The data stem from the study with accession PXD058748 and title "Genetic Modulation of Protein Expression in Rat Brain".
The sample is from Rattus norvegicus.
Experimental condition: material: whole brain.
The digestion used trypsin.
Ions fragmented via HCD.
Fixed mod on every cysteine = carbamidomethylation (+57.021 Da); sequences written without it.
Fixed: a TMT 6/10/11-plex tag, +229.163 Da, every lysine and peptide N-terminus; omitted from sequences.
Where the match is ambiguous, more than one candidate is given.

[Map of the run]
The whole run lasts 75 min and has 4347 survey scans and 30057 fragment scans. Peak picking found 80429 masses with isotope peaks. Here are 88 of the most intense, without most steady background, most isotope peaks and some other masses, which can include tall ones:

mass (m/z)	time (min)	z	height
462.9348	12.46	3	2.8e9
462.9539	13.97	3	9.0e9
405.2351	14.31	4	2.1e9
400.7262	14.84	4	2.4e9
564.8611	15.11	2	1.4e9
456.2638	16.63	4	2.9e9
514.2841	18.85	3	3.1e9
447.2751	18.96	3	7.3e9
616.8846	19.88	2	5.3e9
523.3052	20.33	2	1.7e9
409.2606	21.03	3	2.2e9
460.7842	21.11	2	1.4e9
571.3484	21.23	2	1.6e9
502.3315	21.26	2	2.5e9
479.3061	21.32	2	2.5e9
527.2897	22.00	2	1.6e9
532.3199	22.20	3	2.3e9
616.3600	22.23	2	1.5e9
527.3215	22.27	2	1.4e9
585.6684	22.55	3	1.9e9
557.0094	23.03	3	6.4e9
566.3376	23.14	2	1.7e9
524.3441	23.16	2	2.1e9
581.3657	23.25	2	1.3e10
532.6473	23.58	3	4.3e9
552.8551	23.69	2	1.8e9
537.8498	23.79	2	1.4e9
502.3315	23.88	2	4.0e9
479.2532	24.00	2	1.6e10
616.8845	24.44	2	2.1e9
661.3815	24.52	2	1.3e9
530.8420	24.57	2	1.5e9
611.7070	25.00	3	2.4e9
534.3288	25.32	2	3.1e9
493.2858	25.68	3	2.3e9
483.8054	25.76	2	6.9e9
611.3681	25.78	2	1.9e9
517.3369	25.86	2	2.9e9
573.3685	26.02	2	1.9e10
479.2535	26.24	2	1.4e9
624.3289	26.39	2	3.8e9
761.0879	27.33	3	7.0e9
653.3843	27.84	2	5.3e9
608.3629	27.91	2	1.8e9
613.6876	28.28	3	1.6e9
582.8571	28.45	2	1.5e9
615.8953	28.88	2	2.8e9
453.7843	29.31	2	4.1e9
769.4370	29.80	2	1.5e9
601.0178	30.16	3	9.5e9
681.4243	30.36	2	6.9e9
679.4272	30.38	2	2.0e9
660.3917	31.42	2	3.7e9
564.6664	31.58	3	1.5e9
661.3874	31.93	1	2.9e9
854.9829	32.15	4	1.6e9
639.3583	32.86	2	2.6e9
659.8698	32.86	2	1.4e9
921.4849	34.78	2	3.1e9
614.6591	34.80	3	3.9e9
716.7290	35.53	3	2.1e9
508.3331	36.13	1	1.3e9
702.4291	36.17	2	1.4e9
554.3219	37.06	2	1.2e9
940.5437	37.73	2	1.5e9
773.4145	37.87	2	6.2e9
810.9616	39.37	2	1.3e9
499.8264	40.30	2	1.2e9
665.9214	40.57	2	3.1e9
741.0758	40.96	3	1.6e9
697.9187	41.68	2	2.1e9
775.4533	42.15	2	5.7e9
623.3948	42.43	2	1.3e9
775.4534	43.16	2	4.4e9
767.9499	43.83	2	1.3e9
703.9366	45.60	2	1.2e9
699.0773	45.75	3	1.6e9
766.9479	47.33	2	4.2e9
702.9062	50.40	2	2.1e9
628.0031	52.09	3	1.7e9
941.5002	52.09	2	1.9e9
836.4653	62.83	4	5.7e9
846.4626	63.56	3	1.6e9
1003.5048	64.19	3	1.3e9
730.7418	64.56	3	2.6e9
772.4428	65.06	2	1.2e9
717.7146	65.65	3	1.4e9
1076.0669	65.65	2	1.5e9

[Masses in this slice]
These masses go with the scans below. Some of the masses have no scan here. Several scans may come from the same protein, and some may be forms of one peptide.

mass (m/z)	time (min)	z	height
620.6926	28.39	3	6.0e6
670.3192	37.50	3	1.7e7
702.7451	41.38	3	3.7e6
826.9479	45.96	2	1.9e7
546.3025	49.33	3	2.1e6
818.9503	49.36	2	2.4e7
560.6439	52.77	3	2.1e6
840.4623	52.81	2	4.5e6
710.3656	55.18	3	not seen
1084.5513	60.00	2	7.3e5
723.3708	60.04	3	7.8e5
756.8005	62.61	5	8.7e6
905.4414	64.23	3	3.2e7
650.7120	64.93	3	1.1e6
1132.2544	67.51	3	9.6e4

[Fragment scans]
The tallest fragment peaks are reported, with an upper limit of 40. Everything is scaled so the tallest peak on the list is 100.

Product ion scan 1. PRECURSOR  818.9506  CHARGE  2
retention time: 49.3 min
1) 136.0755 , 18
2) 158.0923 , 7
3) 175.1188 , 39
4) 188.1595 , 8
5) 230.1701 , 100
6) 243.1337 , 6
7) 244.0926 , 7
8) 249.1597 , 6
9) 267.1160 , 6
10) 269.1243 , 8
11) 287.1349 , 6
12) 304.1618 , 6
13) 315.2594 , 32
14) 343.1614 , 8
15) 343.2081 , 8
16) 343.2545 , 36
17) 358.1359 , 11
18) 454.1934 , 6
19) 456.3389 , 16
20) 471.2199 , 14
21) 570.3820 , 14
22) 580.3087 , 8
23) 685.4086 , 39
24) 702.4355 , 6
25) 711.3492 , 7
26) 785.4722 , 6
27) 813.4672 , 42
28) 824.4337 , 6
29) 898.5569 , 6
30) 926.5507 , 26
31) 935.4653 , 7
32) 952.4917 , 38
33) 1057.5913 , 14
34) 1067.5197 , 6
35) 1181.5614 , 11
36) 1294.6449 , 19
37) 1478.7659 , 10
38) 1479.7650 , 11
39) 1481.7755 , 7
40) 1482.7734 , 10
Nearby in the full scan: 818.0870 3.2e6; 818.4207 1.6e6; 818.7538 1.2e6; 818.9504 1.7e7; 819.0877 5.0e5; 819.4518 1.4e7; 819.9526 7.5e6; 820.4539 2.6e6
Candidate sequences: {"ILNDQLMYLER": "confident"}
Protein: Glutamate carboxypeptidase 2 (Folh1, P70627)
Assignments: {"136.0755": "imm Y", "158.0923": "y1-NH3", "175.1188": "y1", "230.1701": "tag ion", "243.1337": "LE internal", "244.0926": "DQ internal", "287.1349": "y2-NH3", "304.1618": "y2", "315.2594": "a1", "343.1614": "LND internal", "343.2545": "b1", "358.1359": "NDQ internal", "456.3389": "b2", "471.2199": "LNDQ internal", "570.3820": "b3", "580.3087": "y4", "685.4086": "b4", "711.3492": "y5", "785.4722": "a5", "813.4672": "b5", "824.4337": "y6", "898.5569": "a6", "926.5507": "b6", "935.4653": "y7-NH3", "952.4917": "y7", "1057.5913": "b7", "1067.5197": "y8", "1181.5614": "y9", "1294.6449": "y10"}

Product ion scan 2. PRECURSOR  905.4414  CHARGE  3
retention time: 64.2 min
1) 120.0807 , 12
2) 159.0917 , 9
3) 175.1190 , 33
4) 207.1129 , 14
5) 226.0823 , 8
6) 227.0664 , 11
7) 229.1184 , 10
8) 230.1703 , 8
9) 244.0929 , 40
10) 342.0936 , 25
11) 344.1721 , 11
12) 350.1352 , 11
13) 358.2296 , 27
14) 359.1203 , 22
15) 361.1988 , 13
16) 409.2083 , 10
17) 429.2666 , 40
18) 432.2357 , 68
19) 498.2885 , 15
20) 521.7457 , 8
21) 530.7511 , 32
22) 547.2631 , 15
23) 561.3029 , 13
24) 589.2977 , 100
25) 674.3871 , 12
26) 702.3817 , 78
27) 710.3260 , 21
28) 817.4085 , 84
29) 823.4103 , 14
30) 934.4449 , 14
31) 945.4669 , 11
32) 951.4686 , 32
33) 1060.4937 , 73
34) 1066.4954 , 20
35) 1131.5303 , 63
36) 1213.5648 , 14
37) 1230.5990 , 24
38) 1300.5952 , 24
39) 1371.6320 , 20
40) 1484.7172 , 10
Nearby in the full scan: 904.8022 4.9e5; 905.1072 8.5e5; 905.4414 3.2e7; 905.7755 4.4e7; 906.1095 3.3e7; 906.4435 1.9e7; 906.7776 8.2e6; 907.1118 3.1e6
Candidate sequences: {"QACLDQDAVIASFDQLYDAWR": "confident"}
Protein: Hyaluronan and proteoglycan link protein 1 (Hapln1, P03994)
Assignments: {"120.0807": "imm F", "159.0917": "imm W", "175.1190": "y1", "229.1184": "LD internal", "230.1703": "tag ion", "244.0929": "DQ internal", "344.1721": "y2-NH3", "350.1352": "SFD internal", "358.2296": "b1", "359.1203": "DQD internal", "361.1988": "y2", "429.2666": "b2", "432.2357": "y3", "547.2631": "y4", "561.3029": "a3", "589.2977": "b3", "674.3871": "a4", "702.3817": "b4", "710.3260": "y5", "817.4085": "b5", "823.4103": "y6", "934.4449": "y7-NH3", "945.4669": "b6", "951.4686": "y7", "1060.4937": "b7", "1066.4954": "y8", "1131.5303": "b8", "1213.5648": "y9", "1230.5990": "b9", "1300.5952": "y10", "1371.6320": "y11", "1484.7172": "y12"}

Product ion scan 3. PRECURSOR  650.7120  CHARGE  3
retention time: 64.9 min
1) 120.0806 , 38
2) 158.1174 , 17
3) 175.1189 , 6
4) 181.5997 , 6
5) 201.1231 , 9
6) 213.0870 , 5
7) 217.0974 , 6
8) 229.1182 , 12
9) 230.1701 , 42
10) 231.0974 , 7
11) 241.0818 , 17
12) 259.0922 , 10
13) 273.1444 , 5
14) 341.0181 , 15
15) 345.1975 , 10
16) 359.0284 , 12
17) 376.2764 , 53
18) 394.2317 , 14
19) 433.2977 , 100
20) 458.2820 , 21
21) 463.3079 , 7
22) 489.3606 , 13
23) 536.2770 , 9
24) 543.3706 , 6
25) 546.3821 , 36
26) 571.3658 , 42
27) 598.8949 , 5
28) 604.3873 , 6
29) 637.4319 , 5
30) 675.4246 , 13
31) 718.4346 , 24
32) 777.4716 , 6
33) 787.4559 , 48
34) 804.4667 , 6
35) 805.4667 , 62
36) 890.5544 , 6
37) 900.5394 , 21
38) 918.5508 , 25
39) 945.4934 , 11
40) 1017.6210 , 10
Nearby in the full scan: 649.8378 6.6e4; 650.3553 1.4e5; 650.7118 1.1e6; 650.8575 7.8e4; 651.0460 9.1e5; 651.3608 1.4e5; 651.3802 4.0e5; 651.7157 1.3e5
Candidate sequences: {"DLLFSIVEEELGK": "confident"}
Protein: Otoferlin (Otof, Q9ERC5)
Assignments: {"120.0806": "imm F", "201.1231": "SI internal", "229.1182": "VE internal", "230.1701": "tag ion", "231.0974": "EE-CO internal", "241.0818": "EE-H2O internal", "259.0922": "EE internal", "345.1975": "b1", "376.2764": "y1", "433.2977": "y2", "458.2820": "b2", "543.3706": "a3", "546.3821": "y3", "571.3658": "b3", "675.4246": "y4", "718.4346": "b4", "777.4716": "a5", "787.4559": "b5-H2O", "804.4667": "y5", "805.4667": "b5", "890.5544": "a6", "900.5394": "b6-H2O", "918.5508": "b6", "1017.6210": "b7"}

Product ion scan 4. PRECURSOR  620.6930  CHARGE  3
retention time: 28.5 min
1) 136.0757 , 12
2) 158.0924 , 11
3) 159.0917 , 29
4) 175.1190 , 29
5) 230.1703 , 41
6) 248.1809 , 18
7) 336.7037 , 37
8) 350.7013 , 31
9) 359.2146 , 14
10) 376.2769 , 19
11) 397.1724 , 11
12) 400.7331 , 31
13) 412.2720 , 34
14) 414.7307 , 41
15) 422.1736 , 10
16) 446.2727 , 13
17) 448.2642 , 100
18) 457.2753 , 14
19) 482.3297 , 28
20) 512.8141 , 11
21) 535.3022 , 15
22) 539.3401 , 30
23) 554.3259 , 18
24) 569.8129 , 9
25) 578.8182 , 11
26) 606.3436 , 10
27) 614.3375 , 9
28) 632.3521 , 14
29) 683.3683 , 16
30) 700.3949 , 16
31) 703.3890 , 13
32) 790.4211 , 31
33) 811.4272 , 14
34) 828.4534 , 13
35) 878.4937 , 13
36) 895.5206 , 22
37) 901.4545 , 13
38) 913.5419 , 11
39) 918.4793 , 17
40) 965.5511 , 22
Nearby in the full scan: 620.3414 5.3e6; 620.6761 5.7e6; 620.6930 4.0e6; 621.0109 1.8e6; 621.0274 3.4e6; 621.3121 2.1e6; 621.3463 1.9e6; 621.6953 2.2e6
Candidate sequences: {"LRPPSDPETVYK": "fairly confident"}
Protein: Ubiquitin carboxyl-terminal hydrolase (Mindy2, A0ABK0M6W4)
Assignments: {"136.0757": "imm Y", "230.1703": "tag ion", "376.2769": "y1", "397.1724": "PPSD internal", "448.2642": "b6++", "482.3297": "b2-NH3", "539.3401": "y2", "878.4937": "b6-NH3", "895.5206": "b6", "965.5511": "y6"}
Probably co-isolated: RGQEQLQSAWTGLR/3 at m/z 620.34, with y1 175.1190, y4 446.2727, y5 632.3521, b4 700.3949, y6 703.3890, y7 790.4211, b5 828.4534, y8 918.4793

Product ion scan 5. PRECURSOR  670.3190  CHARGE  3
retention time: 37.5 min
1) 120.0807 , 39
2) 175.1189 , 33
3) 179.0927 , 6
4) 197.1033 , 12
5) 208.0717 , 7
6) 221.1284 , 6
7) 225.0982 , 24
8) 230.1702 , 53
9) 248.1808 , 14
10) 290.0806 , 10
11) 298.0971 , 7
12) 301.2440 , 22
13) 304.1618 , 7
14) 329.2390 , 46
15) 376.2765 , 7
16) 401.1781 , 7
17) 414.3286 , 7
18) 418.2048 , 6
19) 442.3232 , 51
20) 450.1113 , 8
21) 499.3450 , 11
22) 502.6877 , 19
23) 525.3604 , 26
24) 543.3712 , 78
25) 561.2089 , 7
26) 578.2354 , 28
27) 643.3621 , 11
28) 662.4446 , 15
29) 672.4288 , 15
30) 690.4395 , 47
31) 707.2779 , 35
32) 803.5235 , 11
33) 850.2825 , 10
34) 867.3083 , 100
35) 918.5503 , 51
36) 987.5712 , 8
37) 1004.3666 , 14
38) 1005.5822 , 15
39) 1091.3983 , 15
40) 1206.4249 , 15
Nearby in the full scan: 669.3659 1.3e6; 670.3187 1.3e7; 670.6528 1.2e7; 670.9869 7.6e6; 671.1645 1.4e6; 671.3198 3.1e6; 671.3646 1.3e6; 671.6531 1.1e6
Candidate sequences: {"VLTFLDSHCECNER": "confident"}
Protein: Polypeptide N-acetylgalactosaminyltransferase (Galnt2, D3ZFD2)
Assignments: {"120.0807": "imm F", "175.1189": "y1", "197.1033": "SH-CO internal", "225.0982": "SH internal", "230.1702": "tag ion", "290.0806": "CE internal", "298.0971": "HC internal", "301.2440": "a1", "304.1618": "y2", "329.2390": "b1", "401.1781": "y3-NH3", "414.3286": "a2", "418.2048": "y3", "442.3232": "b2", "450.1113": "CEC internal", "502.6877": "y7++", "525.3604": "b3-H2O", "543.3712": "b3", "561.2089": "y4-NH3", "578.2354": "y4", "662.4446": "a4", "672.4288": "b4-H2O", "690.4395": "b4", "707.2779": "y5", "803.5235": "b5", "850.2825": "y6-NH3", "867.3083": "y6", "918.5503": "b6", "987.5712": "b7-H2O", "1004.3666": "y7", "1005.5822": "b7", "1091.3983": "y8", "1206.4249": "y9"}

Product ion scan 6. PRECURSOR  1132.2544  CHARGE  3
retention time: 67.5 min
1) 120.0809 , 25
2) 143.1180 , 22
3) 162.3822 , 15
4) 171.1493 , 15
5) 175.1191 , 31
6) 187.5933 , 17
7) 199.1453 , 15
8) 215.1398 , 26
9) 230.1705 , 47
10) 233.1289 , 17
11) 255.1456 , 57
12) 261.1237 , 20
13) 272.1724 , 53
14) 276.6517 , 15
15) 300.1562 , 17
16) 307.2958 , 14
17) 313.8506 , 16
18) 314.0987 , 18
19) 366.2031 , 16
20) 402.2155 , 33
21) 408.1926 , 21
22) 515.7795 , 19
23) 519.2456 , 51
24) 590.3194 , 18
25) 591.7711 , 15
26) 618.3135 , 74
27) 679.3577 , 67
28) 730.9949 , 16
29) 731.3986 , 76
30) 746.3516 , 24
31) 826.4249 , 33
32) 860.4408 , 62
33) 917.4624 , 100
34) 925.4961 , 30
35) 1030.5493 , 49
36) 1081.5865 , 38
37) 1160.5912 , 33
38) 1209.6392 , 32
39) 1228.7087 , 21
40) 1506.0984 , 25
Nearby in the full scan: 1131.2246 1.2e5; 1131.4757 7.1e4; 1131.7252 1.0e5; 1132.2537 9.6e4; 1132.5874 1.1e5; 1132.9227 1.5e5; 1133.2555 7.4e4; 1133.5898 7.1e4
Candidate sequences: {"CEVIEGLEDDTAVVALELQGVVFPYFPR": "fairly confident"}
Protein: Hyaluronan and proteoglycan link protein 1 (Hapln1, P03994)
Assignments: {"120.0809": "imm F", "171.1493": "VV-CO internal", "175.1191": "y1", "199.1453": "VV internal", "230.1705": "tag ion", "233.1289": "PY-CO internal", "255.1456": "y2-NH3", "261.1237": "PY internal", "272.1724": "y2", "300.1562": "IEG internal", "402.2155": "y3-NH3", "408.1926": "FPY internal", "519.2456": "b2", "590.3194": "a3", "618.3135": "b3", "679.3577": "y5", "731.3986": "b4", "826.4249": "y6", "860.4408": "b5", "917.4624": "b6", "925.4961": "y7", "1030.5493": "b7", "1081.5865": "y9", "1209.6392": "y10"}

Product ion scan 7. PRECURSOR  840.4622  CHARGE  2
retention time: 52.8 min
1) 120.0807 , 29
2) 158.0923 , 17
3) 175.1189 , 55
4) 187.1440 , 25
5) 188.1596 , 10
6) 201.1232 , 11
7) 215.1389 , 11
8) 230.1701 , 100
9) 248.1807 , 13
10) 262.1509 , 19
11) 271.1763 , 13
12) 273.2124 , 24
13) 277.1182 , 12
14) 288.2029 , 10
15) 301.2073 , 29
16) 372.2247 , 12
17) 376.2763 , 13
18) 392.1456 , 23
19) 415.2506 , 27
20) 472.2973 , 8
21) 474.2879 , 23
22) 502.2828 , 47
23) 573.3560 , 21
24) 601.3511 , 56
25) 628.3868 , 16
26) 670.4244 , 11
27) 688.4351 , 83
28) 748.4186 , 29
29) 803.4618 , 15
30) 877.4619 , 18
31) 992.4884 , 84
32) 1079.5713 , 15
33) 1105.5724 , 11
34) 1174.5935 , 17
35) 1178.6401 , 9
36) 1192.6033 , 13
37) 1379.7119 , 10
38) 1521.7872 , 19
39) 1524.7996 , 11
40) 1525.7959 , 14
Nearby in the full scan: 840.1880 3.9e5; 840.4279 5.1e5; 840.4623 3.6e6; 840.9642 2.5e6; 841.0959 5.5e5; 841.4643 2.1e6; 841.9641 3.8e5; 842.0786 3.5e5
Candidate sequences: {"ANSVFEDLSVTLR": "confident"}
Protein: Renin receptor (Atp6ap2, Q6AXS4)
Assignments: {"120.0807": "imm F", "158.0923": "y1-NH3", "175.1189": "y1", "187.1440": "TL-CO internal", "201.1232": "LS internal", "215.1389": "TL internal", "230.1701": "tag ion", "271.1763": "y2-NH3", "273.2124": "a1", "277.1182": "FE internal", "288.2029": "y2", "301.2073": "b1", "372.2247": "y3-NH3", "392.1456": "FED internal", "415.2506": "b2", "474.2879": "a3", "502.2828": "b3", "573.3560": "a4", "601.3511": "b4", "670.4244": "y6-H2O", "688.4351": "y6", "748.4186": "b5", "803.4618": "y7", "877.4619": "b6", "992.4884": "b7", "1079.5713": "y9", "1105.5724": "b8", "1174.5935": "b9-H2O", "1178.6401": "y10", "1192.6033": "b9", "1379.7119": "y12"}

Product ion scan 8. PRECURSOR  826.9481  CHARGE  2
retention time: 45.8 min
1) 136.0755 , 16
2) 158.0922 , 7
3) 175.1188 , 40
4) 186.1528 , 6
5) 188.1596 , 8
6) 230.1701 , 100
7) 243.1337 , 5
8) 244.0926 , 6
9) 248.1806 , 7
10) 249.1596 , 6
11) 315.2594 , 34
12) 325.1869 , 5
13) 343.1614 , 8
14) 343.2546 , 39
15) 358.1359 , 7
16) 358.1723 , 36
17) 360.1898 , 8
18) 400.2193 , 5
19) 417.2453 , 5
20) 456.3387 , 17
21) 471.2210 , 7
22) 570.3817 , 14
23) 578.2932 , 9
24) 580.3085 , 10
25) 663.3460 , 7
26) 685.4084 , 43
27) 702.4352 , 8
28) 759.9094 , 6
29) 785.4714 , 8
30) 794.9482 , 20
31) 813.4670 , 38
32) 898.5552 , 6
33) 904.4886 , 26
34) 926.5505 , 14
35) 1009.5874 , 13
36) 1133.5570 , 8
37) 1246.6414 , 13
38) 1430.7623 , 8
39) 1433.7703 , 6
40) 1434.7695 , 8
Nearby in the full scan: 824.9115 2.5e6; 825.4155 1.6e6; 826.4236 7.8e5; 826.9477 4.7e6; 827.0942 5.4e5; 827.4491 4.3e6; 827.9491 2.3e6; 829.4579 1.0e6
Relative to scan 1, this peptide measures about 15.99 Da heavier. Shared peaks include that scan's b1, b2, b3, b4, b5, b6, y1 and y4.
Candidate sequences: {"ILNDQLM[+15.9949]YLER": "confident"}
Protein: Glutamate carboxypeptidase 2 (Folh1, P70627)
Assignments: {"136.0755": "imm Y", "158.0922": "y1-NH3", "175.1188": "y1", "230.1701": "tag ion", "243.1337": "LE internal", "244.0926": "DQ internal", "315.2594": "a1", "343.1614": "LND internal", "343.2546": "b1", "358.1359": "NDQ internal", "400.2193": "y3-NH3", "417.2453": "y3", "456.3387": "b2", "471.2210": "LNDQ internal", "570.3817": "b3", "580.3085": "y4", "663.3460": "y5-CH4SO", "685.4084": "b4", "785.4714": "a5", "794.9482": "prec-CH4SO++", "813.4670": "b5", "898.5552": "a6", "904.4886": "y7-CH4SO", "926.5505": "b6", "1009.5874": "b7-CH4SO", "1133.5570": "y9-CH4SO", "1246.6414": "y10-CH4SO"}

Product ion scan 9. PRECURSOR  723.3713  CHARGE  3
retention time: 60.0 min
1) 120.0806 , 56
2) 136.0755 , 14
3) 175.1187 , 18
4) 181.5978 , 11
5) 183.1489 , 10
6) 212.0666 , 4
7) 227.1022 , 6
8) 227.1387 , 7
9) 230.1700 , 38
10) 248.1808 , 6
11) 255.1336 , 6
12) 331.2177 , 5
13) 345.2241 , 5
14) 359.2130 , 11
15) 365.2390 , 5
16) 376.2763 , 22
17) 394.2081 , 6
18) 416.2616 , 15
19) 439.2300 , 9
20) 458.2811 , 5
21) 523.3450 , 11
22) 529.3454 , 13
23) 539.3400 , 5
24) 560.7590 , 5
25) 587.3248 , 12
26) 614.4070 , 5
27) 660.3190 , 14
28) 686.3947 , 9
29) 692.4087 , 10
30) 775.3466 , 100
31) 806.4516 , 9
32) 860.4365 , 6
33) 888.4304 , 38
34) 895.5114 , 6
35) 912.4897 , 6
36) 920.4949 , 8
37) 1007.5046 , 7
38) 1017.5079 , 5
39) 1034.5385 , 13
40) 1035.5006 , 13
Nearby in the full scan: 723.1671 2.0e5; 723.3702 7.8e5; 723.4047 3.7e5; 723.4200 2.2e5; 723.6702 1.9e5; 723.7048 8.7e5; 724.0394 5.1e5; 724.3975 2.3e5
Candidate sequences: {"EWDDLFVNNNYLAAVR": "confident"}
Protein: TBC1 domain family member 5 (Tbc1d5, A0A0G2K712)
Assignments: {"120.0806": "imm F", "136.0755": "imm Y", "175.1187": "y1", "230.1700": "tag ion", "331.2177": "a1", "345.2241": "y3", "359.2130": "b1", "416.2616": "y4", "529.3454": "y5", "660.3190": "b3", "692.4087": "y6", "775.3466": "b4", "806.4516": "y7", "860.4365": "a5", "888.4304": "b5", "920.4949": "y8", "1007.5046": "a6", "1034.5385": "y9", "1035.5006": "b6"}

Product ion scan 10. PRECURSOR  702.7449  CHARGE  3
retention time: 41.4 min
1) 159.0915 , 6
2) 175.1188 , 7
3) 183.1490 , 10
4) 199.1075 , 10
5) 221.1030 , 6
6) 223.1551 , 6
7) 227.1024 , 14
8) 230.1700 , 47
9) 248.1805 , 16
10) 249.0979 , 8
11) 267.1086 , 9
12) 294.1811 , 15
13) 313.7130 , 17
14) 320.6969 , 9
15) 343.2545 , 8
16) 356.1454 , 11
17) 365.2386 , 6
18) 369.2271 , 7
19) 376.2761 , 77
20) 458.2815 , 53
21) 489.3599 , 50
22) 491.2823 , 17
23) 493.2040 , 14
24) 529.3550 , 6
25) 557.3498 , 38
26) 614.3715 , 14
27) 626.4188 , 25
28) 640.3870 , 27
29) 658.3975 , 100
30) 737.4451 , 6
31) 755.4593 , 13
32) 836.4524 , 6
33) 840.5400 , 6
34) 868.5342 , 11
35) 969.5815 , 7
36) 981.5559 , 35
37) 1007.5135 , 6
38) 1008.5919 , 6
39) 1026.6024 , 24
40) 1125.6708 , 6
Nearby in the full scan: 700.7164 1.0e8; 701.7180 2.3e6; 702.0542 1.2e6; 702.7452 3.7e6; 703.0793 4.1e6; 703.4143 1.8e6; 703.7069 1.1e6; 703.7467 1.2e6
Candidate sequences: {"LDVTPLTGVPEEHIK": "confident"}
Protein: NADH dehydrogenase [ubiquinone] iron-sulfur protein 4, mitochondrial (Ndufs4, Q5XIF3)
Assignments: {"199.1075": "TP internal", "227.1024": "PE internal", "230.1700": "tag ion", "249.0979": "EH-H2O internal", "267.1086": "EH internal", "313.7130": "y3++", "343.2545": "b1", "356.1454": "PEE internal", "369.2271": "y4-H2O++", "376.2761": "y1", "458.2815": "b2", "489.3599": "y2", "491.2823": "y6++", "493.2040": "PEEH internal", "529.3550": "a3", "557.3498": "b3", "626.4188": "y3", "640.3870": "b4-H2O", "658.3975": "b4", "737.4451": "b5-H2O", "840.5400": "a6", "868.5342": "b6", "969.5815": "b7", "981.5559": "y6", "1008.5919": "b8-H2O", "1026.6024": "b8", "1125.6708": "b9"}

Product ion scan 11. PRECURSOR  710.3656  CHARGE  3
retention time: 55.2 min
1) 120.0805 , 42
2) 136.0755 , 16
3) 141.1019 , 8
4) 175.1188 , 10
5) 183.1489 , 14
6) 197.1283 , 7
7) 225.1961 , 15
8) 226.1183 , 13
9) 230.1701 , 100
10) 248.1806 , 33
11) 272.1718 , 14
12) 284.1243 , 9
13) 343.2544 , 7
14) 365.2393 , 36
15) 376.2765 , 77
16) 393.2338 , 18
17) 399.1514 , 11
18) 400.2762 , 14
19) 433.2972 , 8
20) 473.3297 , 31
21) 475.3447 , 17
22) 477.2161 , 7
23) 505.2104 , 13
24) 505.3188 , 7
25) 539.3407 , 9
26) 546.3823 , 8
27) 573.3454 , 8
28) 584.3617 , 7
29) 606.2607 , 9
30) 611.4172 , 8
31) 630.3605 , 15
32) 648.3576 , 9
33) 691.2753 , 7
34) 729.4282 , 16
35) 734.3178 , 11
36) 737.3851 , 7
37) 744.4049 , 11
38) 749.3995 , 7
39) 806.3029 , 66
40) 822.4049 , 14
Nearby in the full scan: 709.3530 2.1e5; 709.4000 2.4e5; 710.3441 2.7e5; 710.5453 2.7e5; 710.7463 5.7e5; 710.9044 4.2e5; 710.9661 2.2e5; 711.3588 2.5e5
Candidate sequences: {"DFLCGLPCGFEEVK": "tentative"}
Protein: Otoferlin (Otof, Q9ERC5), if the peptide is right
Assignments: {"120.0805": "imm F", "230.1701": "tag ion", "376.2765": "y1", "475.3447": "y2", "822.4049": "b5"}

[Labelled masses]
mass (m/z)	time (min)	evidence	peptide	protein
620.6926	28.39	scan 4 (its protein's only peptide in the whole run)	LRPPSDPETVYK	Mindy2 (rests on one peptide)
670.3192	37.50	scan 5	VLTFLDSHCECNER	Galnt2
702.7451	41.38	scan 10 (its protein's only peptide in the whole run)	LDVTPLTGVPEEHIK	Ndufs4 (rests on one peptide)
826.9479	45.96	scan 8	ILNDQLM[+15.9949]YLER	Folh1
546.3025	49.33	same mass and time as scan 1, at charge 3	ILNDQLMYLER	Folh1
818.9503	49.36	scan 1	ILNDQLMYLER	Folh1
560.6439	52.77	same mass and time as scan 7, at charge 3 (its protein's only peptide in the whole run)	ANSVFEDLSVTLR	Atp6ap2 (rests on one peptide)
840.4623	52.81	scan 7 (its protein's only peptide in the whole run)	ANSVFEDLSVTLR	Atp6ap2 (rests on one peptide)
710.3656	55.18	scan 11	DFLCGLPCGFEEVK (uncertain)	Otof, if the peptide is right
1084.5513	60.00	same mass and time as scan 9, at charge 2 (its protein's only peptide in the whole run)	EWDDLFVNNNYLAAVR	Tbc1d5 (rests on one peptide)
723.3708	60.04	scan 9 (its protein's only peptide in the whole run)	EWDDLFVNNNYLAAVR	Tbc1d5 (rests on one peptide)
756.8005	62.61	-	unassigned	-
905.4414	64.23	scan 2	QACLDQDAVIASFDQLYDAWR	Hapln1
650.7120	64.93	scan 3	DLLFSIVEEELGK	Otof
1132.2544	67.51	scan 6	CEVIEGLEDDTAVVALELQGVVFPYFPR	Hapln1

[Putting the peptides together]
- Scans 2 and 6: 2 peptides of Hyaluronan and proteoglycan link protein 1 (Hapln1, P03994). These scans cover residues 139-166 and 179-199 of its 354 residues.